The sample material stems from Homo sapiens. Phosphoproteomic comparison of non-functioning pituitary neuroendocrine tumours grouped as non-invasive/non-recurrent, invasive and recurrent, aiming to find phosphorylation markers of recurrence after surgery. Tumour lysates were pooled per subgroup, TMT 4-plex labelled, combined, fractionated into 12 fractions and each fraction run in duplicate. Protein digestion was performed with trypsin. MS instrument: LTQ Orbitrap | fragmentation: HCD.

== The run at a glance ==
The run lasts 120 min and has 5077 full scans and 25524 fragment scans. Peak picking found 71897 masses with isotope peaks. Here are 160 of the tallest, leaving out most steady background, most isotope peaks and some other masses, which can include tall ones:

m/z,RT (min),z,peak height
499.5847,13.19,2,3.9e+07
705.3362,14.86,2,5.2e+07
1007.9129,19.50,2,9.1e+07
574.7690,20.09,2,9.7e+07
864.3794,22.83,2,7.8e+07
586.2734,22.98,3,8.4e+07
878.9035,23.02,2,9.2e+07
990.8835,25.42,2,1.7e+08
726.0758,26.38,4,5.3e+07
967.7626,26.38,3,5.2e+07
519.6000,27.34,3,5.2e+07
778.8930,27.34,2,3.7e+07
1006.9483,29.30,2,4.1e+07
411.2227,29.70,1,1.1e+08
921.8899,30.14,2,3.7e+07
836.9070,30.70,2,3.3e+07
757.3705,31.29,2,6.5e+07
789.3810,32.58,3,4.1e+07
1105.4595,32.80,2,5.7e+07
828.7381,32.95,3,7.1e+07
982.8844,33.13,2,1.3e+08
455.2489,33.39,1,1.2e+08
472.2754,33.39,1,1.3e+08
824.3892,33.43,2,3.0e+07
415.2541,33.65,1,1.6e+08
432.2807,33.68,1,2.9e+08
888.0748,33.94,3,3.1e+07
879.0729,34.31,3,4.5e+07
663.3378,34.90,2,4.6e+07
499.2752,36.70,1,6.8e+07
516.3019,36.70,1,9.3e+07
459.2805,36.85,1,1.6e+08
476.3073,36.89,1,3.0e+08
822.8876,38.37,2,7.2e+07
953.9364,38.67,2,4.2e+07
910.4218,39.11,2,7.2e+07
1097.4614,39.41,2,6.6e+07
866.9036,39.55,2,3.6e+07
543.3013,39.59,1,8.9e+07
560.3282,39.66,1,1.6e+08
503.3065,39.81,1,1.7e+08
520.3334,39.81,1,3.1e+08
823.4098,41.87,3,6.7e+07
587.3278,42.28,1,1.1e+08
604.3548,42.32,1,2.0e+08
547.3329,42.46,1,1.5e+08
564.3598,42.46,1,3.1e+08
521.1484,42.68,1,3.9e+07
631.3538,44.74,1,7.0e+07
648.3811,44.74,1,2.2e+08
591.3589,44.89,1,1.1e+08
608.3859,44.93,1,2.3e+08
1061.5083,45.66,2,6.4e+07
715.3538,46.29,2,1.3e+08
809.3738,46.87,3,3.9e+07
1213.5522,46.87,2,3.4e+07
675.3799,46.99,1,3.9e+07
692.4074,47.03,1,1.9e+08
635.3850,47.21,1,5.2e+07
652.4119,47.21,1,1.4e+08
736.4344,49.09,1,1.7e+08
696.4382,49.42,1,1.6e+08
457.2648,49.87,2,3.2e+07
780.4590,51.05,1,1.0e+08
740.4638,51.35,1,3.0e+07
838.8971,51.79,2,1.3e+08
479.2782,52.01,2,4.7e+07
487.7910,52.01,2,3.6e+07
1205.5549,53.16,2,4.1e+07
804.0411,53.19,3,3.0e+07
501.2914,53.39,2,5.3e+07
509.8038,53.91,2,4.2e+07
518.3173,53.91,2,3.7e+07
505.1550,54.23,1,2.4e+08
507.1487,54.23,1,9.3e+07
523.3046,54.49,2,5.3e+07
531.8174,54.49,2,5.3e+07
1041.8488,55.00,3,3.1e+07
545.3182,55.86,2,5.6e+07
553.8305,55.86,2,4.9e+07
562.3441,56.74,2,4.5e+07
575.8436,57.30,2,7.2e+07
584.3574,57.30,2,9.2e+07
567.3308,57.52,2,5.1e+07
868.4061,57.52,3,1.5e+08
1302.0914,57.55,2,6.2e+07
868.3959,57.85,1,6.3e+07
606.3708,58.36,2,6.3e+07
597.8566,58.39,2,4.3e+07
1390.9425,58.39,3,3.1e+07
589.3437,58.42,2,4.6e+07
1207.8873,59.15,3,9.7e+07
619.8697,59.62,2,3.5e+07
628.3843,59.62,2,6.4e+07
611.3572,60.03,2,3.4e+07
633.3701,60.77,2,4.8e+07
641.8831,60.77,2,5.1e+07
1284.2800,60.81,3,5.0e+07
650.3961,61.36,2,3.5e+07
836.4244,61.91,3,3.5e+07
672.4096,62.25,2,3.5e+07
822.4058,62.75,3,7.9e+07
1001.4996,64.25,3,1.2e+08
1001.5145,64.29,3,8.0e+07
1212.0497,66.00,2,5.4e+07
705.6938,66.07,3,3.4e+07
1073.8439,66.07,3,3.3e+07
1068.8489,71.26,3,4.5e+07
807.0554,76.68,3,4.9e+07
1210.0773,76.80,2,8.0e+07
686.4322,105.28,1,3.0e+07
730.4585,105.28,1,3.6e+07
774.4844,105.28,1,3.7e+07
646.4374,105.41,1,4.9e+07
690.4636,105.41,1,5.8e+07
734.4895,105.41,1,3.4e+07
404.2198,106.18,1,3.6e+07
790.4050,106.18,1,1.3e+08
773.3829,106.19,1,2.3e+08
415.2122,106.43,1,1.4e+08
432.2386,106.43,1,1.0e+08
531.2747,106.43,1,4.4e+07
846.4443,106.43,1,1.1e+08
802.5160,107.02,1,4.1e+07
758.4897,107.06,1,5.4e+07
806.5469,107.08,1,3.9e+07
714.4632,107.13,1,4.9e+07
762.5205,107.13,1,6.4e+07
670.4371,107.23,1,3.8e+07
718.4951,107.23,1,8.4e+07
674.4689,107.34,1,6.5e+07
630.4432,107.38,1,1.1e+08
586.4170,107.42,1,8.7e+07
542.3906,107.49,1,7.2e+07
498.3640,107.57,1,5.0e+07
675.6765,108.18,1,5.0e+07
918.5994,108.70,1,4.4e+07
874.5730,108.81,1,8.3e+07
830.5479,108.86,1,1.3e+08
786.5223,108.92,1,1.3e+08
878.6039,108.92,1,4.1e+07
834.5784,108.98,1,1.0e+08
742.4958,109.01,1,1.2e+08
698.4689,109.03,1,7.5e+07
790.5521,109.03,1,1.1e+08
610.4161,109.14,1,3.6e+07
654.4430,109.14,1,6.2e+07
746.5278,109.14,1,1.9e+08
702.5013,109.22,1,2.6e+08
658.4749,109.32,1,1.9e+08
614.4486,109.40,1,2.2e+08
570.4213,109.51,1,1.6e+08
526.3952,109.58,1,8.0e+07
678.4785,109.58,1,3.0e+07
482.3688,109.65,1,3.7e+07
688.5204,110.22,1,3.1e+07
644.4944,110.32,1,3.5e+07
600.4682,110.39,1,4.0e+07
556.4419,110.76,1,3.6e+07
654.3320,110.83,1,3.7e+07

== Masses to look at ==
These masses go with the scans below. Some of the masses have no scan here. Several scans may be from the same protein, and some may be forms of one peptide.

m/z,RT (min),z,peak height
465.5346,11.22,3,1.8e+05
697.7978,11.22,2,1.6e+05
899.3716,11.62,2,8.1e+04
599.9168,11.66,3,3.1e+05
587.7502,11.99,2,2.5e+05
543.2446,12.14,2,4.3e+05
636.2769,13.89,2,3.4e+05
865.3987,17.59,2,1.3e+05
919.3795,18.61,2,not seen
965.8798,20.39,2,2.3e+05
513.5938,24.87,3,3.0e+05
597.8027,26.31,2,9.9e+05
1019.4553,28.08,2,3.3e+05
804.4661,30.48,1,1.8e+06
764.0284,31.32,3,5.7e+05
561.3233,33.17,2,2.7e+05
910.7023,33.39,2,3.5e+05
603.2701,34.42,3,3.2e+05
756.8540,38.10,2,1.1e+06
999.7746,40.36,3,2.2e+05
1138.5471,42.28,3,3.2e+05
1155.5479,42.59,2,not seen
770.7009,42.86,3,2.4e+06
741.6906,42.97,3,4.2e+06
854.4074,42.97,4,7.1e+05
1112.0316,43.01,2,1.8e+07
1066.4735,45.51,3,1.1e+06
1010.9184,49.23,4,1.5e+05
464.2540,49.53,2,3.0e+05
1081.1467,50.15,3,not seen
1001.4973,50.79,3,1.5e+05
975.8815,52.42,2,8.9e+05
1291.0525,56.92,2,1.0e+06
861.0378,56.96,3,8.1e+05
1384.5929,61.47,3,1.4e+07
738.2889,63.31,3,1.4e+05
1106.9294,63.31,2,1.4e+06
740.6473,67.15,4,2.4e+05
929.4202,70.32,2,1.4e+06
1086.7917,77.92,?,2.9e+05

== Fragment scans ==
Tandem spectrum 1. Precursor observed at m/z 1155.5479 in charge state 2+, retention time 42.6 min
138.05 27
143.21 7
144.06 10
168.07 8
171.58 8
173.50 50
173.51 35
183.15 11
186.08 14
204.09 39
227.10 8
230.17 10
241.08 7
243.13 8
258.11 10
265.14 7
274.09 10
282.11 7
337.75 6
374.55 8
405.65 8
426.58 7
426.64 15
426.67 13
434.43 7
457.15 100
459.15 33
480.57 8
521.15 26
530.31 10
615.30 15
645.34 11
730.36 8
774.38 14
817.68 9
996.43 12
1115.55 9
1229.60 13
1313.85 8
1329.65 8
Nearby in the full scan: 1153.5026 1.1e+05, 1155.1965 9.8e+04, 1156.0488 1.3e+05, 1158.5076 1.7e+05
Top hit: [+229.1629]-NSVDELNNNVEAVSQTSSSS 85%
From: Fibrinogen beta chain (FGB, P02675)
Marked peaks: 530.31 b3, 645.34 b4, 774.38 b5, 1115.55 b8, 1229.60 b9, 230.17 intact tag

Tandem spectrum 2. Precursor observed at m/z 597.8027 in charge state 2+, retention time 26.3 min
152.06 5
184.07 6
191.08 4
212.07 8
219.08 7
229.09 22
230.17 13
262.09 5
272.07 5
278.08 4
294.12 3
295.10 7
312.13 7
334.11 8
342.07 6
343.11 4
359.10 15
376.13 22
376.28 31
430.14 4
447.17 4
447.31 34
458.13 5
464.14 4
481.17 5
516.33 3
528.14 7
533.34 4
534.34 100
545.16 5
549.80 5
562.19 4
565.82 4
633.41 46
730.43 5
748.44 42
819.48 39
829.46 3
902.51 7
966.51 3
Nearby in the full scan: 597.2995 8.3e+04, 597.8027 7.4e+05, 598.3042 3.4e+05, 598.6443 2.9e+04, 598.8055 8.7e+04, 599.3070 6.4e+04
Top hit: NNM[+15.9949]ADVSAK[+229.1629] 99%
From: RUS family member 1 (RUSF1, Q96GQ5)
Marked peaks: 376.28 y1, 447.31 y2, 534.34 y3, 633.41 y4, 748.44 y5, 819.48 y6, 966.51 y7, 229.09 b2, 376.13 b3, 447.17 b4, 562.19 b5, 516.33 y3-H2O, 730.43 y5-H2O, 902.51 y7-CH4SO, 212.07 b2-NH3, 312.13 b3-CH4SO, 359.10 b3-NH3, 430.14 b4-NH3, 545.16 b5-NH3, 191.08 internal M[+15.9949]A-CO, 219.08 internal M[+15.9949]A, 262.09 internal NM[+15.9949], 334.11 internal M[+15.9949]AD, 230.17 intact tag

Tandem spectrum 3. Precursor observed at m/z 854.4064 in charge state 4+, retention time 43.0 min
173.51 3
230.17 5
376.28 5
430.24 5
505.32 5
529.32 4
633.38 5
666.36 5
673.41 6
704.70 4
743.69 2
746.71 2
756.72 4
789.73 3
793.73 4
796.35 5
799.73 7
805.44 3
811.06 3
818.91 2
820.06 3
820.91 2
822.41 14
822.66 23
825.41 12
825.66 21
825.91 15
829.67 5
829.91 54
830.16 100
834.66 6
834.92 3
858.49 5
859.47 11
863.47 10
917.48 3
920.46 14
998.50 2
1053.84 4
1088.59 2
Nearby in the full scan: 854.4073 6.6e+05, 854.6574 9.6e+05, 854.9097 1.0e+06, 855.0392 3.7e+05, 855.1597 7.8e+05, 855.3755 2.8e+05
Top hit: [+229.1629]-GIEFEDESSDRDARPALET[+79.9663]QPQ[+0.9840]QEK[+229.1629] 45% / [+229.1629]-GIEFEDES[+79.9663]SDRDARPALETQPQQEK[+229.1629] via the M+1 peak 15% / [+229.1629]-GIEFEDESS[+79.9663]DRDARPALETQPQQEK[+229.1629] via the M+1 peak 15% / [+229.1629]-GIEFEDESSDRDARPALET[+79.9663]Q[+0.9840]PQQEK[+229.1629] 10%
From: Soluble lamin-associated protein of 75 kDa (FAM169A, Q9Y6X4)
Marked peaks (best match): 376.28 y1, 505.32 y2, 633.38 y3, 859.47 y5, 430.24 y5 2+, 529.32 b3, 920.46 b6, 796.35 b12-H2O 2+, 829.91 prec-H3PO4 4+, 230.17 intact tag, 830.16 prec-H3PO4 4+ 13C

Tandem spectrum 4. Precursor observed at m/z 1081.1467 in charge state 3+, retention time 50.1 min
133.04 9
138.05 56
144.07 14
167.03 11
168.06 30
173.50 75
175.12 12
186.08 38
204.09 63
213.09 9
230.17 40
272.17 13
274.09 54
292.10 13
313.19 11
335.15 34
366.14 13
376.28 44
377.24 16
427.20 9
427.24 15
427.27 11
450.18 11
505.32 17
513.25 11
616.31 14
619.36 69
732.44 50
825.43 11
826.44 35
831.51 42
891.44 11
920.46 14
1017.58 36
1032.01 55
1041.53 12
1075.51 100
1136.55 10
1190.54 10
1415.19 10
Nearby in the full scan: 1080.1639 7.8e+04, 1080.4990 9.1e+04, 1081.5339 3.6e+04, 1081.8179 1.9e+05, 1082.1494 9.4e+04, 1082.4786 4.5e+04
Top hit: [+229.1629]-FPGTSSNTNC[+57.0215]QNSSGPDADPSSLLQDC[+57.0215]R 90%
From: E3 ubiquitin-protein ligase UBR5 (UBR5, O95071)
Marked peaks: 175.12 y1, 335.15 y2, 450.18 y3, 891.44 y7, 1075.51 y9, 1190.54 y10, 377.24 b1, 920.46 b7, 133.04 immonium C(cam), 230.17 intact tag

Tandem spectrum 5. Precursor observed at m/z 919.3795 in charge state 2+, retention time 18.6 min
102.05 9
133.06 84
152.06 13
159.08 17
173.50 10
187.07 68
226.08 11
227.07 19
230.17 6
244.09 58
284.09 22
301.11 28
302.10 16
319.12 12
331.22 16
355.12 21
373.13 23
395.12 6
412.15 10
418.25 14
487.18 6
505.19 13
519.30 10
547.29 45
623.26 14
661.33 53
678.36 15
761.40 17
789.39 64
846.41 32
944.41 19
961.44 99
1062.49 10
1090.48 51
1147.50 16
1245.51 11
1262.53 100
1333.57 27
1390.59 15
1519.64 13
Top hit: [+229.1629]-TSENQGDEGDAGEGEN 99%
From: 14-3-3 protein beta/alpha (YWHAB, P31946)
Marked peaks: 133.06 y1, 319.12 y3, 505.19 y5, 331.22 b1, 418.25 b2, 547.29 b3, 661.33 b4, 789.39 b5, 846.41 b6, 961.44 b7, 1090.48 b8, 1147.50 b9, 1262.53 b10, 1333.57 b11, 1390.59 b12, 1519.64 b13, 244.09 y2-H2O, 301.11 y3-H2O, 302.10 y3-NH3, 487.18 y5-H2O, 944.41 b7-NH3, 1245.51 b10-NH3, 519.30 a3, 761.40 a5, 1062.49 a8, 159.08 internal EG-CO, 187.07 internal EG, 373.13 internal EGDA, 102.05 immonium E, 230.17 intact tag

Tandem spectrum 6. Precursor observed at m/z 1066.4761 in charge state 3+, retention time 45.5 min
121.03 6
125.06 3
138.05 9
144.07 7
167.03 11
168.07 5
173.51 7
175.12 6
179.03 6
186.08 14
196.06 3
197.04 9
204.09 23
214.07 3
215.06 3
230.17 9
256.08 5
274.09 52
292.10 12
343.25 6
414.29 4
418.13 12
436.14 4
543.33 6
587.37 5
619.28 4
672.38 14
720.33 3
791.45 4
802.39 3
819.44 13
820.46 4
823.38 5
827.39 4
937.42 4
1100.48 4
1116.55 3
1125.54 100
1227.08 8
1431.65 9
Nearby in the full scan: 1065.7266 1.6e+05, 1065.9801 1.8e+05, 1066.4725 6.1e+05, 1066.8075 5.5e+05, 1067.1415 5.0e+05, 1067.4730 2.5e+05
Top hit: [+229.1629]-LAEEFPGQSQDVTGGSQDR with O-linked sugar of composition HexNAc1Hex1NeuAc2 (+947.323 Da) (unlocalised) 90%
From: Solute carrier family 38 member 10 (SLC38A10, Q9HBR0)
Marked peaks: 175.12 y1, 619.28 y6, 720.33 y7, 1431.65 y14, 343.25 b1, 414.29 b2, 543.33 b3, 672.38 b4, 819.44 b5, 791.45 a5, 138.05 oxonium HexNAc fragment, 144.07 oxonium HexNAc fragment, 168.07 oxonium HexNAc-2H2O, 186.08 oxonium HexNAc-H2O, 204.09 oxonium HexNAc, 274.09 oxonium NeuAc-H2O, 292.10 oxonium NeuAc, 1125.54 Y0 2+, 1227.08 Y1 2+, 230.17 intact tag

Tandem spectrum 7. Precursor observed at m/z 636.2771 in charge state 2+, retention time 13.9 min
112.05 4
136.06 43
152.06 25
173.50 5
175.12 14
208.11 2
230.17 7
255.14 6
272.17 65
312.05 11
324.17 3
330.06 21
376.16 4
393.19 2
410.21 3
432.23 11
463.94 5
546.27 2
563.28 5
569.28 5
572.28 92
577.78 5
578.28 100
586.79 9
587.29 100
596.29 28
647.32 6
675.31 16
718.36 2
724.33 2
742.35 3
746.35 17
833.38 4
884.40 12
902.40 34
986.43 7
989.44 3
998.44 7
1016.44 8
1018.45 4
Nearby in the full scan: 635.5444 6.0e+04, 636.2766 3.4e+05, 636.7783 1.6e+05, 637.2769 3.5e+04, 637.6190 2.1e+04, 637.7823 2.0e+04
Top hit: [+229.1629]-SDNEASS[+79.9663]PR 99%
From: Transcriptional repressor p66-beta (GATAD2B, Q8WXI9)
Marked peaks: 175.12 y1, 272.17 y2, 432.23 b2, 546.27 b3, 675.31 b4, 746.35 b5, 833.38 b6, 255.14 y2-NH3, 742.35 y7-H3PO4, 902.40 b7-H3PO4, 647.32 a4, 718.36 a5, 587.29 prec-H3PO4 2+, 230.17 intact tag

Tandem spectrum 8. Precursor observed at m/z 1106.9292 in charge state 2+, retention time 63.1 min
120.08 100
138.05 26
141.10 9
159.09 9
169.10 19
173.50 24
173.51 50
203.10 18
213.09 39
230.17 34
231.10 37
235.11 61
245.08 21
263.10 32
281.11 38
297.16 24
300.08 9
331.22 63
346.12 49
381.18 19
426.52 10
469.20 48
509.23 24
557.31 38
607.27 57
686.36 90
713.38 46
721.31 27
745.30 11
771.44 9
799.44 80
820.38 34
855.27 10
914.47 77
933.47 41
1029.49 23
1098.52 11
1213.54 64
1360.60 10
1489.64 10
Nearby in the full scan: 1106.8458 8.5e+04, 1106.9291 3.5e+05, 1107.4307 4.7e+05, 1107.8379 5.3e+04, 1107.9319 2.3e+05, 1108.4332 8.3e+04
Top hit: [+229.1629]-TPEELDDS[+79.9663]DFETEDFD 99%
From: Catenin alpha-1 (CTNNA1, P35221)
Marked peaks: 281.11 y2, 331.22 b1, 557.31 b3, 686.36 b4, 799.44 b5, 914.47 b6, 1029.49 b7, 263.10 y2-H2O, 1098.52 b8-H3PO4, 1213.54 b9-H3PO4, 1360.60 b10-H3PO4, 1489.64 b11-H3PO4, 771.44 a5, 203.10 internal ET-CO, 213.09 internal ET-H2O, 231.10 internal ET, 245.08 internal ED, 346.12 internal TED, 120.08 immonium F, 230.17 intact tag

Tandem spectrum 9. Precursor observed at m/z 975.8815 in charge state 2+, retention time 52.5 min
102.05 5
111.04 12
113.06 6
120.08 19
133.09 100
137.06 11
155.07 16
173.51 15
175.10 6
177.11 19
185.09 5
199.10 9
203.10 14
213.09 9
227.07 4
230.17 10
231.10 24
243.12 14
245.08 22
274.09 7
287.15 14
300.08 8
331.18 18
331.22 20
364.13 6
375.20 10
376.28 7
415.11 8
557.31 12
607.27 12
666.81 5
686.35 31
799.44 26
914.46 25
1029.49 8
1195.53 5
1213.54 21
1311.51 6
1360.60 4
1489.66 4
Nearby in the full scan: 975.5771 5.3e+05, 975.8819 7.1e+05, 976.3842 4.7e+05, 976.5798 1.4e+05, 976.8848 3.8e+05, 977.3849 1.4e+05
Against scan 8, this peptide measures about 262.10 Da lighter. Recurring here: scan 8's b1, b3, b4, b5, b6 and b7.
Top hit: [+229.1629]-TPEELDDS[+79.9663]DFETED 99%
From: Catenin alpha-1 (CTNNA1, P35221)
Marked peaks: 364.13 y3, 331.22 b1, 557.31 b3, 686.35 b4, 799.44 b5, 914.46 b6, 1029.49 b7, 1311.51 b9, 245.08 y2-H2O, 1213.54 b9-H3PO4, 1360.60 b10-H3PO4, 1489.66 b11-H3PO4, 102.05 immonium E, 120.08 immonium F, 230.17 intact tag

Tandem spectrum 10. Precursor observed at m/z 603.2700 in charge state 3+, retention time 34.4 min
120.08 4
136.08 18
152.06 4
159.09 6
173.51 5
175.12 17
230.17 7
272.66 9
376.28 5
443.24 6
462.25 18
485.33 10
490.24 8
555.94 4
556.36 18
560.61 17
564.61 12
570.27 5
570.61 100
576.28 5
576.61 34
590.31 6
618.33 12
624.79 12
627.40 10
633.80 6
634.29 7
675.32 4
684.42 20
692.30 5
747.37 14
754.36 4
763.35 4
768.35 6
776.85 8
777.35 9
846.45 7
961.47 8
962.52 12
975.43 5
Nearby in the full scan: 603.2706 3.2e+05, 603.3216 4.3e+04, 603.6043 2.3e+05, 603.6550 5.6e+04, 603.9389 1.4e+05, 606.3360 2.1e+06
Top hit: [+229.1629]-GSS[+79.9663]FQSGRDDTWR 65% / [+229.1629]-GS[+79.9663]SFQSGRDDTWR 30%
Positional isomers that this scan does not fully resolve.
From: Exocyst complex component 2 (EXOC2, Q96KP1)
Marked peaks (best match): 175.12 y1, 462.25 y3, 692.30 y5, 634.29 y10 2+, 975.43 y8-NH3, 443.24 b3-H3PO4, 590.31 b4-H3PO4, 624.79 b10-H3PO4 2+, 675.32 b11-H3PO4 2+, 768.35 b12-H3PO4 2+, 570.61 prec-H3PO4 3+, 120.08 immonium F, 159.09 immonium W, 230.17 intact tag

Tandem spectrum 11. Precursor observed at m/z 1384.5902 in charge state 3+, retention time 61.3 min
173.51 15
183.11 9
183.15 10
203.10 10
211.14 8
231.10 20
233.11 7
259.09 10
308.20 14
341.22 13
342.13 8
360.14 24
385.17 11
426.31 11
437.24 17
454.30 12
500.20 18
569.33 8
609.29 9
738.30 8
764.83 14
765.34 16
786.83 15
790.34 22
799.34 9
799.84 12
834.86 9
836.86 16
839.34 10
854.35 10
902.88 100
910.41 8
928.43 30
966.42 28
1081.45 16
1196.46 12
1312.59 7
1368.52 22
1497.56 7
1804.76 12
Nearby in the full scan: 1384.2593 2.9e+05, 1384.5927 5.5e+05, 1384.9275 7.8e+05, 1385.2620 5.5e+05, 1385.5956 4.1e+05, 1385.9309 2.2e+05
Top hit: [+229.1629]-C[+57.0215]S[+79.9663]VQNGLLGC[+57.0215]YPDRFGTC[+57.0215]QGSGDPHYVS[+79.9663]FDGRR 35% / [+229.1629]-C[+57.0215]S[+79.9663]VQNGLLGC[+57.0215]YPDRFGTC[+57.0215]QGS[+79.9663]GDPHYVSFDGRR 15%
Positional isomers that this scan does not fully resolve.
From: IgGFc-binding protein (FCGBP, Q9Y6R7), if the peptide is right
Marked peaks (best match): 786.83 y13 2+, 910.41 y16-H3PO4 2+

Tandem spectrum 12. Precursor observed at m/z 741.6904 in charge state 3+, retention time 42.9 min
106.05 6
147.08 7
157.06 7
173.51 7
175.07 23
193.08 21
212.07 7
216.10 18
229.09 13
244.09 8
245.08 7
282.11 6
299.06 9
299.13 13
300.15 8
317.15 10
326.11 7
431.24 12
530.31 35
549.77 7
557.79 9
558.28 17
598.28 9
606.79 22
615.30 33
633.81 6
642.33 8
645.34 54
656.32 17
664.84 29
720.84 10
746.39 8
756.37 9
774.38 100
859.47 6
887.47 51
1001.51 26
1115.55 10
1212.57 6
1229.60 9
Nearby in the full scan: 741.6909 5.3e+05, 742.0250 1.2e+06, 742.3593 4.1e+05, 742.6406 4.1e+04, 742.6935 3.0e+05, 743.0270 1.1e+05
Compared with scan 1, this peptide measures about 87.03 Da lighter. Shared peaks include scan 1's b3, b4, b5, b8 and b9.
Top hit: [+229.1629]-NSVDELNNNVEAVSQTSSS 99%
From: Fibrinogen beta chain (FGB, P02675)
Marked peaks: 106.05 y1, 193.08 y2, 598.28 y17 3+, 431.24 b2, 530.31 b3, 645.34 b4, 774.38 b5, 887.47 b6, 1001.51 b7, 1115.55 b8, 1229.60 b9, 175.07 y2-H2O, 756.37 b5-H2O, 1212.57 b9-NH3, 746.39 a5, 859.47 a6, 216.10 internal SQ, 229.09 internal NN, 245.08 internal DE, 299.13 internal SQT-H2O, 300.15 internal VEA, 317.15 internal SQT

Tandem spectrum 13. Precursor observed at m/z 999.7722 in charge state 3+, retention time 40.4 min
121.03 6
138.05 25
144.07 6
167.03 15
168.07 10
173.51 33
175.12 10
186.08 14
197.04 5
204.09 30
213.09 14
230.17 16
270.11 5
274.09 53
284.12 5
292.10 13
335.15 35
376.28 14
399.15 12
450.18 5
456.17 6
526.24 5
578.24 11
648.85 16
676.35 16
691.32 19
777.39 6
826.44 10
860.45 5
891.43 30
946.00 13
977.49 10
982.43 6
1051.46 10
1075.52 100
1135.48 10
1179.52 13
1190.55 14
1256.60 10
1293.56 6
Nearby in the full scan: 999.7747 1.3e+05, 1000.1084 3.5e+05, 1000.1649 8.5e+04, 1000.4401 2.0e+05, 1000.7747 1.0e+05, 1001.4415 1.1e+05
Compared with scan 4, the neutral mass is about 244.12 Da lighter. Recurring here: scan 4's y1, y2, y3, y9 and y10. Shifted by that mass: that scan's b7 to 676.35 (b5 here).
Top hit: [+229.1629]-GTSSNTNC[+57.0215]QNSSGPDADPSSLLQDC[+57.0215]R 99%
From: E3 ubiquitin-protein ligase UBR5 (UBR5, O95071)
Marked peaks: 175.12 y1, 335.15 y2, 450.18 y3, 578.24 y4, 691.32 y5, 1075.52 y9, 1190.55 y10, 676.35 b5, 777.39 b6, 891.43 b7, 1051.46 b8, 1179.52 b9, 1293.56 b10, 213.09 internal PD, 270.11 internal GPD, 284.12 internal PDA, 399.15 internal PDAD, 230.17 intact tag

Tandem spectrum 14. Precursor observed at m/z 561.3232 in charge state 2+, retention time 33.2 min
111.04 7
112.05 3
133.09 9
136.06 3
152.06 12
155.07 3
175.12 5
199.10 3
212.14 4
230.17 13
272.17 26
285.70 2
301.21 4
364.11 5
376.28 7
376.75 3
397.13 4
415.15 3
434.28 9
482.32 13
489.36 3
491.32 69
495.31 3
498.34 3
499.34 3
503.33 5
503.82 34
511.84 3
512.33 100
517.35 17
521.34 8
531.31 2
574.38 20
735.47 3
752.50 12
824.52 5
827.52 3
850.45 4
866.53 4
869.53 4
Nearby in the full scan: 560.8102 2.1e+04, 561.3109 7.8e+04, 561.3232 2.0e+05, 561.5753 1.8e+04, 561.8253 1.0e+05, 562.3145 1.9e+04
Top hit: [+229.1629]-AIRIS[+79.9663]PR 95%
From: Uncharacterized protein KIAA0232 (KIAA0232, Q92628)
Marked peaks: 175.12 y1, 272.17 y2, 301.21 b1, 752.50 b5-H3PO4, 376.75 b5-H3PO4 2+, 512.33 prec-H3PO4 2+, 230.17 intact tag

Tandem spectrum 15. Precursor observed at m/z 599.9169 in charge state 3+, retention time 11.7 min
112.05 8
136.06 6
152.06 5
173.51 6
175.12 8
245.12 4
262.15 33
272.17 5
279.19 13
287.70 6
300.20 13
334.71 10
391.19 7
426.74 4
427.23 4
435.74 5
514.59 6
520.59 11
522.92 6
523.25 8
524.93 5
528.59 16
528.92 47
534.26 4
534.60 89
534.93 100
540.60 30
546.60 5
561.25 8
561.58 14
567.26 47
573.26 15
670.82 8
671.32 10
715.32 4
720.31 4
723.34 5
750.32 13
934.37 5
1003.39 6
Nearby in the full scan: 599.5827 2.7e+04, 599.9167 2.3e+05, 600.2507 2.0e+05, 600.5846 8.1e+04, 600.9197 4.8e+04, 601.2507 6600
Top hit: [+229.1629]-GRRS[+79.9663]S[+79.9663]DTEEESR 85% / [+229.1629]-GRRS[+79.9663]SDT[+79.9663]EEESR 15%
Positional isomers that this scan does not fully resolve.
From: Serine/Arginine-related protein 53 (RSRC1, Q96IZ7)
Marked peaks (best match): 175.12 y1, 262.15 y2, 391.19 y3, 750.32 y6, 300.20 b3 2+, 245.12 y2-NH3, 934.37 y8-H3PO4, 334.71 b4-H3PO4 2+, 567.26 prec-H3PO4 3+

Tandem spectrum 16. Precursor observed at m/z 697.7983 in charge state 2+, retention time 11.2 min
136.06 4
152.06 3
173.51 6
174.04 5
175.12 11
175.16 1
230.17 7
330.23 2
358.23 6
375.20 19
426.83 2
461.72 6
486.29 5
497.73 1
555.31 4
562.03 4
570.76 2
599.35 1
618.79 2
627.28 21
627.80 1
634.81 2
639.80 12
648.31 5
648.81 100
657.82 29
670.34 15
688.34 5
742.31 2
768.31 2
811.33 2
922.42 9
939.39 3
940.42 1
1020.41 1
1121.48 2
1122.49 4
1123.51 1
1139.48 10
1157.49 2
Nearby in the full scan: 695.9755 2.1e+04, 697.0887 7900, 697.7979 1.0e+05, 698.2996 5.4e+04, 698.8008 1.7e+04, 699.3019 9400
Top hit: [+229.1629]-QQS[+79.9663]DHDAER 99%
From: Plectin (PLEC, Q15149)
Marked peaks: 175.12 y1, 375.20 y3, 627.28 y5, 742.31 y6, 358.23 b1, 486.29 b2, 768.31 b4, 1020.41 b6, 811.33 y7-H3PO4, 939.39 y8-H3PO4, 555.31 b3-H3PO4, 670.34 b4-H3PO4, 922.42 b6-H3PO4, 461.72 b6-H3PO4 2+, 330.23 a1, 648.81 prec-H3PO4 2+, 230.17 intact tag

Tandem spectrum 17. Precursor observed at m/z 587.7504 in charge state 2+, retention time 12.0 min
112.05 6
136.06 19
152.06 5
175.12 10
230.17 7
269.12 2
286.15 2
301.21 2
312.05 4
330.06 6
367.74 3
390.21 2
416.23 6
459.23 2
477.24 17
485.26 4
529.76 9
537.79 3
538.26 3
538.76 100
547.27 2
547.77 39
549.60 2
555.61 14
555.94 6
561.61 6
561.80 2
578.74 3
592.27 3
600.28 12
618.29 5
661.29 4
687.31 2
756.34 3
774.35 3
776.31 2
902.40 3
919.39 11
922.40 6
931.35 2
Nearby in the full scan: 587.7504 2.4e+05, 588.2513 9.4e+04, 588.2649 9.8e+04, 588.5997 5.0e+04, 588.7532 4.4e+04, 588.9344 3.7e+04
Top hit: [+229.1629]-ADS[+79.9663]DSSQR 99%
From: Rho guanine nucleotide exchange factor 2 (ARHGEF2, Q92974)
Marked peaks: 175.12 y1, 390.21 y3, 477.24 y4, 592.27 y5, 301.21 b1, 416.23 b2, 286.15 y2-NH3, 459.23 y4-H2O, 661.29 y6-H3PO4, 776.31 y7-H3PO4, 485.26 b3-H3PO4, 600.28 b4-H3PO4, 687.31 b5-H3PO4, 774.35 b6-H3PO4, 538.76 prec-H3PO4 2+, 578.74 prec-H2O 2+, 230.17 intact tag

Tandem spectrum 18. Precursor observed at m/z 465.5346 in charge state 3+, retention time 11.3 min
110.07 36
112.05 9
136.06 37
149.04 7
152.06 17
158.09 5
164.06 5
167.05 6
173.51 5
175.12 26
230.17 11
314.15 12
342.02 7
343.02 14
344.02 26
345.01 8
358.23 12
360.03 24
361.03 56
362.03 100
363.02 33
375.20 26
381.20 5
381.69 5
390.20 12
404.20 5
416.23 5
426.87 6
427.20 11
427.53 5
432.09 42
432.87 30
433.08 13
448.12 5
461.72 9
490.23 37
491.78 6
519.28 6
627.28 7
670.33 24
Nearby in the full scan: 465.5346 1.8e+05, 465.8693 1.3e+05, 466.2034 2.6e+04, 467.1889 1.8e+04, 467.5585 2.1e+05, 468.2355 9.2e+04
Same neutral mass as scan 16, in a different charge state and at about the same time. Recurring here: scan 16's b1, y1, y3 and y5.
Top hit: [+229.1629]-QQS[+79.9663]DHDAER 99%
From: Plectin (PLEC, Q15149)
Marked peaks: 175.12 y1, 375.20 y3, 490.23 y4, 627.28 y5, 314.15 y5 2+, 358.23 b1, 158.09 y1-NH3, 670.33 b4-H3PO4, 404.20 b5-H3PO4 2+, 461.72 b6-H3PO4 2+, 432.87 prec-H3PO4 3+, 110.07 immonium H, 230.17 intact tag

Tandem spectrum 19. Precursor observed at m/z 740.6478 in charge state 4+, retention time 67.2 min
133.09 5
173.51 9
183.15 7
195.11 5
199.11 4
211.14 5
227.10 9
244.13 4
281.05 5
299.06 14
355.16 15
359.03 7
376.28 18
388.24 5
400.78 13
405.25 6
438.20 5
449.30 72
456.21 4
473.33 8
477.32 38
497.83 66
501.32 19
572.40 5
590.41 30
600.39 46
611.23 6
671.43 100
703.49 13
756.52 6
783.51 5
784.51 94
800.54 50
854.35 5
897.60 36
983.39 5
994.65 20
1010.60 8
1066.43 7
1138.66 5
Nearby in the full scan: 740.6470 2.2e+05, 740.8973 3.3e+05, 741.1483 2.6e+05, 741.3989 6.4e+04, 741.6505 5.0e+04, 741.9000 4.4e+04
Top hit: [+229.1629]-ASLVALPEQTAS[+79.9663]EEETPPPLLTK[+229.1629] 45% / [+229.1629]-ASLVALPEQTASEEET[+79.9663]PPPLLTK[+229.1629] 30% / [+229.1629]-ASLVALPEQT[+79.9663]ASEEETPPPLLTK[+229.1629] 20%
Positional isomers that this scan does not fully resolve.
From: Apoptotic chromatin condensation inducer in the nucleus (ACIN1, Q9UKV3)
Marked peaks (best match): 376.28 y1, 477.32 y2, 590.41 y3, 703.49 y4, 800.54 y5, 400.78 y5 2+, 897.60 y6, 449.30 y6 2+, 994.65 y7, 497.83 y7 2+, 388.24 b2, 501.32 b3, 600.39 b4, 671.43 b5, 784.51 b6, 1010.60 b8, 1138.66 b9, 572.40 y3-H2O, 473.33 a3, 756.52 a6, 183.15 internal LP-CO, 195.11 internal PP, 199.11 internal TP, 211.14 internal LP, 227.10 internal PE, 355.16 internal PEQ, 405.25 internal PPPL, 456.21 internal PEQT

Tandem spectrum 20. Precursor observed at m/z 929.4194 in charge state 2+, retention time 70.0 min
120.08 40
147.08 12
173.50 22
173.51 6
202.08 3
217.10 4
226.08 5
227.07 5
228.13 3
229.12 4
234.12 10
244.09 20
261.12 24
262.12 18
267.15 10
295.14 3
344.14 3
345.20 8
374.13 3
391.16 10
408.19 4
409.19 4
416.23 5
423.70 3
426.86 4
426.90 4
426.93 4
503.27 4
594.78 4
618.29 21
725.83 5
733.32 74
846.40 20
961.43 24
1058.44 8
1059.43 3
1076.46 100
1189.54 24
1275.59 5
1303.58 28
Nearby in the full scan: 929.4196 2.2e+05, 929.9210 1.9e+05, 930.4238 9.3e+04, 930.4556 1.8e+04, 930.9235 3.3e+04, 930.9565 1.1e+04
Top hit: [+229.1629]-DASDDLDDLNFFNQ 99%
From: Eukaryotic translation initiation factor 2 subunit 2 (EIF2S2, P20042)
Marked peaks: 147.08 y1, 261.12 y2, 408.19 y3, 345.20 b1, 416.23 b2, 503.27 b3, 618.29 b4, 733.32 b5, 846.40 b6, 961.43 b7, 1076.46 b8, 1189.54 b9, 1303.58 b10, 244.09 y2-NH3, 391.16 y3-NH3, 1058.44 b8-H2O, 1275.59 a10, 228.13 internal LN, 229.12 internal DL, 234.12 internal NF-CO, 262.12 internal NF, 267.15 internal FF-CO, 295.14 internal FF, 344.14 internal DDL, 409.19 internal NFF, 120.08 immonium F

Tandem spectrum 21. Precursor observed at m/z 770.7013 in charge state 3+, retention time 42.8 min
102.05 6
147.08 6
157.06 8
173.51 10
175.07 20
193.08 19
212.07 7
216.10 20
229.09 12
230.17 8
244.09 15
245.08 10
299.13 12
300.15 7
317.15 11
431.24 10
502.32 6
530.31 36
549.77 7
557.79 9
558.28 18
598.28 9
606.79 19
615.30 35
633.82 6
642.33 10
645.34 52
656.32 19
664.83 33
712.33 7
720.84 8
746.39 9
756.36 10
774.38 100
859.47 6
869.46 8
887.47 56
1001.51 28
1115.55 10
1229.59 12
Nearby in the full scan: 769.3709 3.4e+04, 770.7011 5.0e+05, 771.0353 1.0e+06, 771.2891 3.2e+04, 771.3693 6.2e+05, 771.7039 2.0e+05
Same neutral mass as scan 1, in a different charge state and at about the same time. The peaks in common include scan 1's b3, b4, b5, b8 and b9.
Top hit: [+229.1629]-NSVDELNNNVEAVSQTSSSS 90%
From: Fibrinogen beta chain (FGB, P02675)
Marked peaks: 193.08 y2, 431.24 b2, 530.31 b3, 645.34 b4, 774.38 b5, 887.47 b6, 1001.51 b7, 1115.55 b8, 1229.59 b9, 175.07 y2-H2O, 869.46 b6-H2O, 502.32 a3, 746.39 a5, 859.47 a6, 216.10 internal SQ, 229.09 internal NN, 245.08 internal DE, 299.13 internal SQT-H2O, 300.15 internal VEA, 317.15 internal SQT, 102.05 immonium E, 230.17 intact tag

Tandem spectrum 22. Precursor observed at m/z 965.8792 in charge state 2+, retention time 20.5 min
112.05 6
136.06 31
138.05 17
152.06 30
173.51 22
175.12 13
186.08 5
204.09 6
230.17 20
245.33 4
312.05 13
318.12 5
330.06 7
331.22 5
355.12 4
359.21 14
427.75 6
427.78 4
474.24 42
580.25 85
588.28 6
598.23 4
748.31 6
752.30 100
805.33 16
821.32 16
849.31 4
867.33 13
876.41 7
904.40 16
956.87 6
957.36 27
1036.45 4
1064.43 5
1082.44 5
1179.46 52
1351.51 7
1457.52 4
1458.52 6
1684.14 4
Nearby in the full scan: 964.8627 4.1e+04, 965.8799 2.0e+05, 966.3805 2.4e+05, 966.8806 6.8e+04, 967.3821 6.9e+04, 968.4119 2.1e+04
Top hit: [+229.1629]-EDNC[+57.0215]GVC[+57.0215]N[+0.9840]GDGSTC[+57.0215]R 99%
From: ADAMTS-like protein 1 (ADAMTSL1, Q8N6G6)
Marked peaks: 175.12 y1, 580.25 y5, 752.30 y7, 867.33 y8, 1457.52 y13, 359.21 b1, 474.24 b2, 588.28 b3, 748.31 b4, 805.33 b5, 904.40 b6, 1064.43 b7, 1179.46 b8, 1351.51 b10, 318.12 y2-NH3, 849.31 y8-H2O, 331.22 a1, 876.41 a6, 956.87 prec-H2O 2+, 957.36 prec-NH3 2+, 230.17 intact tag, 1458.52 y13 13C

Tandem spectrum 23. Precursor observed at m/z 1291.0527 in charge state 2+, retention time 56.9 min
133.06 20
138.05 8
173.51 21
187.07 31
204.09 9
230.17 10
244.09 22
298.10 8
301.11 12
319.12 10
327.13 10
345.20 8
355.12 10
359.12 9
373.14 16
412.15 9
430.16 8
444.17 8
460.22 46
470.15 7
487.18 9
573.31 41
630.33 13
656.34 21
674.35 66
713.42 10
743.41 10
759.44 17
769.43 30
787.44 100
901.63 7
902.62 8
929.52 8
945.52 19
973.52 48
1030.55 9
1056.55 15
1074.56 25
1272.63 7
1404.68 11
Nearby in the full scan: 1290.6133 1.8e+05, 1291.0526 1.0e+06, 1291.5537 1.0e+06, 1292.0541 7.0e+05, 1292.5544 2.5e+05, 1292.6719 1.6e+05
Against scan 5, the neutral mass is about 743.35 Da heavier. The peaks in common include scan 5's y1 and y3. Moved by the same mass: scan 5's b1 to 1074.56 (b7 here), b4 to 1404.68 (b10 here).
Top hit: [+229.1629]-DN[+0.9840]LTLWTSENQGDEGDAGEGEN 90%
From: 14-3-3 protein beta/alpha (YWHAB, P31946)
Marked peaks: 133.06 y1, 319.12 y3, 345.20 b1, 460.22 b2, 573.31 b3, 674.35 b4, 787.44 b5, 973.52 b6, 1074.56 b7, 1404.68 b10, 244.09 y2-H2O, 301.11 y3-H2O, 430.16 y4-H2O, 487.18 y5-H2O, 656.34 b4-H2O, 769.43 b5-H2O, 1056.55 b7-H2O, 1272.63 b9-H2O, 759.44 a5, 945.52 a6, 187.07 internal EG, 359.12 internal GDEG, 373.14 internal EGDA, 230.17 intact tag

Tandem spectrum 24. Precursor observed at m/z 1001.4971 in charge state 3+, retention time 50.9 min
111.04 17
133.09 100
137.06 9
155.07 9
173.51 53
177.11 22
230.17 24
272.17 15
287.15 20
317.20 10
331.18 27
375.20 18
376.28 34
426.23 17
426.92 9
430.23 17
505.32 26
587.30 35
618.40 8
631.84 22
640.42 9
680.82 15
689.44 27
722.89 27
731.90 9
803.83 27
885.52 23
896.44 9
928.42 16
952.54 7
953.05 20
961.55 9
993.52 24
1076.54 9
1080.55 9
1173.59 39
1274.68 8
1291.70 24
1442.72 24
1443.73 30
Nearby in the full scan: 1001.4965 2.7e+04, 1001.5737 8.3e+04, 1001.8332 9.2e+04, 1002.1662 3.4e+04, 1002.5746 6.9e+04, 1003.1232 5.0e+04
Top hit: [+229.1629]-SPLLSASHS[+79.9663]GNVTPTAPPYLQESSPR 80% / [+229.1629]-SPLLS[+79.9663]ASHSGNVTPTAPPYLQESSPR 5%
Positional isomers that this scan does not fully resolve.
From: Type 2 phosphatidylinositol 4,5-bisphosphate 4-phosphatase (PIP4P2, Q8N4L2)
Marked peaks (best match): 272.17 y2, 1076.54 y9, 1173.59 y10, 587.30 y10 2+, 1442.72 y13, 317.20 b1, 640.42 b4, 885.52 b7, 680.82 b11 2+, 631.84 b11-H3PO4 2+, 731.90 b13-H3PO4 2+, 230.17 intact tag, 1443.73 y13 13C

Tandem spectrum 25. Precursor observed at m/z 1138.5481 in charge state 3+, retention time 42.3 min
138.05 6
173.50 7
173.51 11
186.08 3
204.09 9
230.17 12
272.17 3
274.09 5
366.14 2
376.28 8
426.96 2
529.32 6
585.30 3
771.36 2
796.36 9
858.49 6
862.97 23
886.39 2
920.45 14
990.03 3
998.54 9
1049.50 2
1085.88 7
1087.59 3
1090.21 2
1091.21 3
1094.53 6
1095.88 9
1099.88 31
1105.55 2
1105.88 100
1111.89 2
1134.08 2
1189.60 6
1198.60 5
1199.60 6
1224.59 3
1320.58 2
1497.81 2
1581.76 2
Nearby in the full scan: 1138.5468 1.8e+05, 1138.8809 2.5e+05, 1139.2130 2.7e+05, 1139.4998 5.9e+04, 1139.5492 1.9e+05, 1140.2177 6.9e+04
Top hit: [+229.1629]-GIEFEDES[+79.9663]SDRDARPALETQPQQEK[+229.1629] 50% / [+229.1629]-GIEFEDESS[+79.9663]DRDARPALETQPQQEK[+229.1629] 40%
Positional isomers that this scan does not fully resolve.
From: Soluble lamin-associated protein of 75 kDa (FAM169A, Q9Y6X4)
Marked peaks (best match): 376.28 y1, 858.49 y5, 1087.59 y7, 1497.81 y11, 862.97 y13 2+, 998.54 y15 2+, 529.32 b3, 920.45 b6, 1049.50 b7, 1199.60 y8-NH3, 990.03 y15-NH3 2+, 1134.08 y18-H3PO4 2+, 1198.60 y19-H3PO4 2+, 1320.58 b10-H3PO4, 796.36 b12-H3PO4 2+, 1105.88 prec-H3PO4 3+, 230.17 intact tag

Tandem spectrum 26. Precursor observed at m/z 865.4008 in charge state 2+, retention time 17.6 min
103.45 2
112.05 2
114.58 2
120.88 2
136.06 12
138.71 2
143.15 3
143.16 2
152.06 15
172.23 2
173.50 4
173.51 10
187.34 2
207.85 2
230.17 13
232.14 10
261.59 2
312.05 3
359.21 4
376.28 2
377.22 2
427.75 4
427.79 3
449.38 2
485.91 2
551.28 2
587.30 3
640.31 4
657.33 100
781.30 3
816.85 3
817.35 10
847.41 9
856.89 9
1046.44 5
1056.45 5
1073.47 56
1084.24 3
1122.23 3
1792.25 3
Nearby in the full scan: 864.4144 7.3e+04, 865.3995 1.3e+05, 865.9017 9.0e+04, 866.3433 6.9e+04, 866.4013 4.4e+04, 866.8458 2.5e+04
Top hit: [+229.1629]-EGGNQGEGDPQAEGR 55%
From: Protein phosphatase 1F (PPM1F, P49593), if the peptide is right
Marked peaks: 232.14 y2, 657.33 y6, 359.21 b1, 587.30 b4, 1073.47 b9, 640.31 y6-NH3, 1056.45 b9-NH3, 856.89 prec-NH3 2+, 230.17 intact tag

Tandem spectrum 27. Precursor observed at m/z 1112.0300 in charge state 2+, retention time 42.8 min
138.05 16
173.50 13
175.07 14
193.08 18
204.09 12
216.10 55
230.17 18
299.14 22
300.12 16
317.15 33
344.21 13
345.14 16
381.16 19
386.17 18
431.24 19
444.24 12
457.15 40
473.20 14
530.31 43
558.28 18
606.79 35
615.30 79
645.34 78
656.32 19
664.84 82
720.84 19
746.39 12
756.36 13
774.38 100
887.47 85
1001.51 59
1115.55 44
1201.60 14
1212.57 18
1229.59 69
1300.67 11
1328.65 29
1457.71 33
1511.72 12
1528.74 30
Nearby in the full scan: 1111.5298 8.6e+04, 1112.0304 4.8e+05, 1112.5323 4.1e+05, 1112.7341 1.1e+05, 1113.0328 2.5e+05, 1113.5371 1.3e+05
Same neutral mass as scan 12, in a different charge state and at about the same time. Recurring here: that scan's b3, b4, b5, b6, b7, b8, b9 and y2.
Top hit: [+229.1629]-NSVDELNNNVEAVSQTSSS 99%
From: Fibrinogen beta chain (FGB, P02675)
Marked peaks: 193.08 y2, 381.16 y4, 344.21 b1, 431.24 b2, 530.31 b3, 645.34 b4, 774.38 b5, 887.47 b6, 1001.51 b7, 1115.55 b8, 1229.59 b9, 1328.65 b10, 1457.71 b11, 1528.74 b12, 175.07 y2-H2O, 1212.57 b9-NH3, 1511.72 b12-NH3, 746.39 a5, 1201.60 a9, 1300.67 a10, 216.10 internal SQ, 299.14 internal SQT-H2O, 317.15 internal SQT, 230.17 intact tag

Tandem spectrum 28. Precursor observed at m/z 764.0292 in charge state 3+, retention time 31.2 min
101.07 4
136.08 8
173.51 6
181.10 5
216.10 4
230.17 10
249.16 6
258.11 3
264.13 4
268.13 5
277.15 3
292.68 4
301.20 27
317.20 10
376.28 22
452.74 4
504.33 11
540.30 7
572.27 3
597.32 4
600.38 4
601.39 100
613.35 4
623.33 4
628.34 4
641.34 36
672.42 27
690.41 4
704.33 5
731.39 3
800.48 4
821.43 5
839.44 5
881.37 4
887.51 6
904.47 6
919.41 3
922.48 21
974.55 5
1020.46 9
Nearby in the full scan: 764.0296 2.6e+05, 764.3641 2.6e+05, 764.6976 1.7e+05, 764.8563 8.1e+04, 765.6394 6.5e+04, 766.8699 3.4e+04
Top hit: [+229.1629]-SPGS[+79.9663]TPTT[+79.9663]PTSSQAPQK[+229.1629] 50% / [+229.1629]-SPGST[+79.9663]PTT[+79.9663]PTSSQAPQK[+229.1629] 40%
Positional isomers that this scan does not fully resolve.
From: Nuclear pore complex protein Nup214 (NUP214, P35658)
Marked peaks (best match): 376.28 y1, 504.33 y2, 601.39 y3, 301.20 y3 2+, 672.42 y4, 800.48 y5, 887.51 y6, 974.55 y7, 317.20 b1, 292.68 y3-NH3 2+, 628.34 y10-H3PO4 2+, 540.30 b4-H3PO4, 641.34 b5-H3PO4, 839.44 b7-H3PO4, 919.41 b7-H2O, 1020.46 b8-H3PO4, 216.10 internal SQ, 572.27 internal PTSSQA, 101.07 immonium Q, 230.17 intact tag

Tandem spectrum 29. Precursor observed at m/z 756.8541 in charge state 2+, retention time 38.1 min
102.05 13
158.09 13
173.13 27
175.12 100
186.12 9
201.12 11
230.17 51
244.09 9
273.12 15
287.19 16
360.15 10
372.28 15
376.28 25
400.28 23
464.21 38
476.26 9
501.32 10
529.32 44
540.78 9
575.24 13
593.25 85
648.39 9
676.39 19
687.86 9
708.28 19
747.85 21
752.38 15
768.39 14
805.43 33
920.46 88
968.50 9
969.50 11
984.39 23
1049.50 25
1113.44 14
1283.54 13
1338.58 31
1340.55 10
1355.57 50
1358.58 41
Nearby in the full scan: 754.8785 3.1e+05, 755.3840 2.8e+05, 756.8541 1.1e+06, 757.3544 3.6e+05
Top hit: [+229.1629]-GIEFEDESSDR 99%
From: Soluble lamin-associated protein of 75 kDa (FAM169A, Q9Y6X4)
Marked peaks: 175.12 y1, 464.21 y4, 593.25 y5, 708.28 y6, 984.39 y8, 1113.44 y9, 287.19 b1, 400.28 b2, 529.32 b3, 676.39 b4, 805.43 b5, 920.46 b6, 1049.50 b7, 1338.58 b10, 158.09 y1-NH3, 273.12 y2-NH3, 360.15 y3-NH3, 575.24 y5-H2O, 372.28 a2, 501.32 a3, 648.39 a4, 747.85 prec-H2O 2+, 102.05 immonium E, 230.17 intact tag

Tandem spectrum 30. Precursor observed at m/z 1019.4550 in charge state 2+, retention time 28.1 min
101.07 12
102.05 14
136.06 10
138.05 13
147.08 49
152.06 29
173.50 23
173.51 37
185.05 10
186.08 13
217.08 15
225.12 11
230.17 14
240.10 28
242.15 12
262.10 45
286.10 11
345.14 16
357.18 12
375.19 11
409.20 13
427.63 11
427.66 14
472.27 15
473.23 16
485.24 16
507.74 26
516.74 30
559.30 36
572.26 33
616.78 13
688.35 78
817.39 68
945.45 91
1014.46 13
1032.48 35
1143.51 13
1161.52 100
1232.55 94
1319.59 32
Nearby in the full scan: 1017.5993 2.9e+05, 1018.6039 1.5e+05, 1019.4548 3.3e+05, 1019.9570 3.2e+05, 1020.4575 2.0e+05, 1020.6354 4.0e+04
Top hit: [+229.1629]-NQSEEQSEASSEQLDQ 99%
From: Soluble lamin-associated protein of 75 kDa (FAM169A, Q9Y6X4)
Marked peaks: 147.08 y1, 262.10 y2, 375.19 y3, 472.27 b2, 559.30 b3, 688.35 b4, 817.39 b5, 945.45 b6, 1032.48 b7, 1161.52 b8, 1232.55 b9, 1319.59 b10, 357.18 y3-H2O, 485.24 y4-H2O, 1014.46 b7-H2O, 1143.51 b8-H2O, 217.08 internal SE, 242.15 internal QL, 345.14 internal QSE, 101.07 immonium Q, 102.05 immonium E, 230.17 intact tag

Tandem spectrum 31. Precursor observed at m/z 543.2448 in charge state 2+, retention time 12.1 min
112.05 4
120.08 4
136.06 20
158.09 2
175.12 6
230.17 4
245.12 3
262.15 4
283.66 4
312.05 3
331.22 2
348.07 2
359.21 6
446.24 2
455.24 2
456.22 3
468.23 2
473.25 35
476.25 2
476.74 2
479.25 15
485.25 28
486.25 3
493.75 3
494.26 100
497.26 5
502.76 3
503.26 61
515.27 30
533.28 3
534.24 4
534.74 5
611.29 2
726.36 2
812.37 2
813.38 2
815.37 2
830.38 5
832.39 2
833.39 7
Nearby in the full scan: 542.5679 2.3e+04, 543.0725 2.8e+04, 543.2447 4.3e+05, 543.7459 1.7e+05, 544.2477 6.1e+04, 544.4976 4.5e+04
Top hit: [+229.1629]-ESS[+79.9663]PNSR 98%
From: Nuclear speckle splicing regulatory protein 1 (NSRP1, Q9H0G5)
Marked peaks: 175.12 y1, 262.15 y2, 473.25 y4, 359.21 b1, 446.24 b2, 158.09 y1-NH3, 245.12 y2-NH3, 455.24 y4-H2O, 456.22 y4-NH3, 515.27 b3-H3PO4, 726.36 b5-H3PO4, 331.22 a1, 494.26 prec-H3PO4 2+, 534.24 prec-H2O 2+, 534.74 prec-NH3 2+, 230.17 intact tag

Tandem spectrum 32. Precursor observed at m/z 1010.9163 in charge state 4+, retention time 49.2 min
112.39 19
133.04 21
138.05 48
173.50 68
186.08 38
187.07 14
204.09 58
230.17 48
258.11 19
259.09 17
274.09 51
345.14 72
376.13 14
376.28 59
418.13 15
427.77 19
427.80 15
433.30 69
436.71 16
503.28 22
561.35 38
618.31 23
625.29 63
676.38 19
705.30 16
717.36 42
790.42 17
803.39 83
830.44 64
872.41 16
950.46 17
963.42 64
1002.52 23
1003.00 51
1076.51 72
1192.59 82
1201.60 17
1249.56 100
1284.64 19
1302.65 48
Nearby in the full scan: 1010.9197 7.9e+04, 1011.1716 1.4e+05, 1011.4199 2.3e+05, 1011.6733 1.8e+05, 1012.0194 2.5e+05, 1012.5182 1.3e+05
Top hit: [+229.1629]-C[+57.0215]IDGQC[+57.0215]IC[+57.0215]DDGFTGEDC[+57.0215]SQLAC[+57.0215]PSDC[+57.0215]NDQGK[+229.1629] 90%
From: Tenascin (TNC, P24821)
Marked peaks: 376.28 y1, 433.30 y2, 561.35 y3, 676.38 y4, 790.42 y5, 950.46 y6, 1249.56 y9, 625.29 y9 2+, 705.30 y10 2+, 503.28 b2, 618.31 b3, 803.39 b5, 963.42 b6, 1076.51 b7, 187.07 internal GE, 376.13 internal C[+57.0215]SQ, 133.04 immonium C(cam), 230.17 intact tag

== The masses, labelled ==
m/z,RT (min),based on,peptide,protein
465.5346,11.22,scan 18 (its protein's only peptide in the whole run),[+229.1629]-QQS[+79.9663]DHDAER,PLEC (rests on one peptide)
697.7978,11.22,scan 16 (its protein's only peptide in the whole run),[+229.1629]-QQS[+79.9663]DHDAER,PLEC (rests on one peptide)
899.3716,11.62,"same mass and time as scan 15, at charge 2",[+229.1629]-GRRS[+79.9663]S[+79.9663]DTEEESR (site uncertain),RSRC1
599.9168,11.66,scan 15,[+229.1629]-GRRS[+79.9663]S[+79.9663]DTEEESR (site uncertain),RSRC1
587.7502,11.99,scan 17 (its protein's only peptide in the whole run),[+229.1629]-ADS[+79.9663]DSSQR,ARHGEF2 (rests on one peptide)
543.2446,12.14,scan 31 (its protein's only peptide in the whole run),[+229.1629]-ESS[+79.9663]PNSR,NSRP1 (rests on one peptide)
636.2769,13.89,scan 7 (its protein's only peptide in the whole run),[+229.1629]-SDNEASS[+79.9663]PR,GATAD2B (rests on one peptide)
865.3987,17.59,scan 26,[+229.1629]-EGGNQGEGDPQAEGR (uncertain),"PPM1F, if the peptide is right"
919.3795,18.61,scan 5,[+229.1629]-TSENQGDEGDAGEGEN,YWHAB
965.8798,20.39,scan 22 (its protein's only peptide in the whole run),[+229.1629]-EDNC[+57.0215]GVC[+57.0215]N[+0.9840]GDGSTC[+57.0215]R,ADAMTSL1 (rests on one peptide)
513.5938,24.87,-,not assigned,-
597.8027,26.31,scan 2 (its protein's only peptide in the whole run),NNM[+15.9949]ADVSAK[+229.1629],RUSF1 (rests on one peptide)
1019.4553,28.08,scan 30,[+229.1629]-NQSEEQSEASSEQLDQ,FAM169A
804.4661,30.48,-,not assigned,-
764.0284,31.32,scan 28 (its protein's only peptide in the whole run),[+229.1629]-SPGS[+79.9663]TPTT[+79.9663]PTSSQAPQK[+229.1629] (site uncertain),NUP214 (rests on one peptide)
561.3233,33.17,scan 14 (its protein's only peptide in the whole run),[+229.1629]-AIRIS[+79.9663]PR,KIAA0232 (rests on one peptide)
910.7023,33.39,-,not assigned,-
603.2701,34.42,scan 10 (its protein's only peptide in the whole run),[+229.1629]-GSS[+79.9663]FQSGRDDTWR (site uncertain),EXOC2 (rests on one peptide)
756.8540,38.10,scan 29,[+229.1629]-GIEFEDESSDR,FAM169A
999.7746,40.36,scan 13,[+229.1629]-GTSSNTNC[+57.0215]QNSSGPDADPSSLLQDC[+57.0215]R,UBR5
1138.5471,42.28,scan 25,[+229.1629]-GIEFEDES[+79.9663]SDRDARPALETQPQQEK[+229.1629] (site uncertain),FAM169A
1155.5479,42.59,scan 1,[+229.1629]-NSVDELNNNVEAVSQTSSSS,FGB
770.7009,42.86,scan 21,[+229.1629]-NSVDELNNNVEAVSQTSSSS,FGB
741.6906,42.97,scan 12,[+229.1629]-NSVDELNNNVEAVSQTSSS,FGB
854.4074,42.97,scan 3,[+229.1629]-GIEFEDESSDRDARPALET[+79.9663]QPQ[+0.9840]QEK[+229.1629] (modification uncertain),FAM169A
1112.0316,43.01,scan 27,[+229.1629]-NSVDELNNNVEAVSQTSSS,FGB
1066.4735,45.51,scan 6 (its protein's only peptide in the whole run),[+229.1629]-LAEEFPGQSQDVTGGSQDR with O-linked sugar of composition HexNAc1Hex1NeuAc2 (+947.323 Da) (unlocalised),SLC38A10 (rests on one peptide)
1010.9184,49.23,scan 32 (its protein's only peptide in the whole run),[+229.1629]-C[+57.0215]IDGQC[+57.0215]IC[+57.0215]DDGFTGEDC[+57.0215]SQLAC[+57.0215]PSDC[+57.0215]NDQGK[+229.1629],TNC (rests on one peptide)
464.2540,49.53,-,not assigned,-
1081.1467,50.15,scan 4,[+229.1629]-FPGTSSNTNC[+57.0215]QNSSGPDADPSSLLQDC[+57.0215]R,UBR5
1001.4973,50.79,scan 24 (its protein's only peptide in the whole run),[+229.1629]-SPLLSASHS[+79.9663]GNVTPTAPPYLQESSPR (site uncertain),PIP4P2 (rests on one peptide)
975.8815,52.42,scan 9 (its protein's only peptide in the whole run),[+229.1629]-TPEELDDS[+79.9663]DFETED,CTNNA1 (rests on one peptide)
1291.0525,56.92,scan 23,[+229.1629]-DN[+0.9840]LTLWTSENQGDEGDAGEGEN,YWHAB
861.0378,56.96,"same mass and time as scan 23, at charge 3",[+229.1629]-DN[+0.9840]LTLWTSENQGDEGDAGEGEN,YWHAB
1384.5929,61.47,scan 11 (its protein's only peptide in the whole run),[+229.1629]-C[+57.0215]S[+79.9663]VQNGLLGC[+57.0215]YPDRFGTC[+57.0215]QGSGDPHYVS[+79.9663]FDGRR (only a guess),"FCGBP, if the peptide is right (rests on one peptide)"
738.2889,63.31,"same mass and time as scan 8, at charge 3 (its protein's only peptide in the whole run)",[+229.1629]-TPEELDDS[+79.9663]DFETEDFD,CTNNA1 (rests on one peptide)
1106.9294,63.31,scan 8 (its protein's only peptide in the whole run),[+229.1629]-TPEELDDS[+79.9663]DFETEDFD,CTNNA1 (rests on one peptide)
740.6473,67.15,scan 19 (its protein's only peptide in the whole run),[+229.1629]-ASLVALPEQTAS[+79.9663]EEETPPPLLTK[+229.1629] (site uncertain),ACIN1 (rests on one peptide)
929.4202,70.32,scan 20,[+229.1629]-DASDDLDDLNFFNQ,EIF2S2
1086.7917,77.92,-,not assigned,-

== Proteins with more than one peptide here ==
- Scans 1, 12, 21 and 27: 2 peptides of Fibrinogen beta chain (FGB, P02675). These scans cover residues 125-144 of its 491 residues.
- Scans 3, 25, 29 and 30: 3 peptides of Soluble lamin-associated protein of 75 kDa (FAM169A, Q9Y6X4). These scans cover residues 391-415 and 609-624 of its 670 residues.
- Scans 4 and 13: 2 peptides of E3 ubiquitin-protein ligase UBR5 (UBR5, O95071). These scans cover residues 682-709 of its 2799 residues.
- Scans 5 and 23: 2 peptides of 14-3-3 protein beta/alpha (YWHAB, P31946). These scans cover residues 225-246 of its 246 residues.
- Scans 8 and 9: 2 peptides of Catenin alpha-1 (CTNNA1, P35221). These scans cover residues 634-649 of its 906 residues.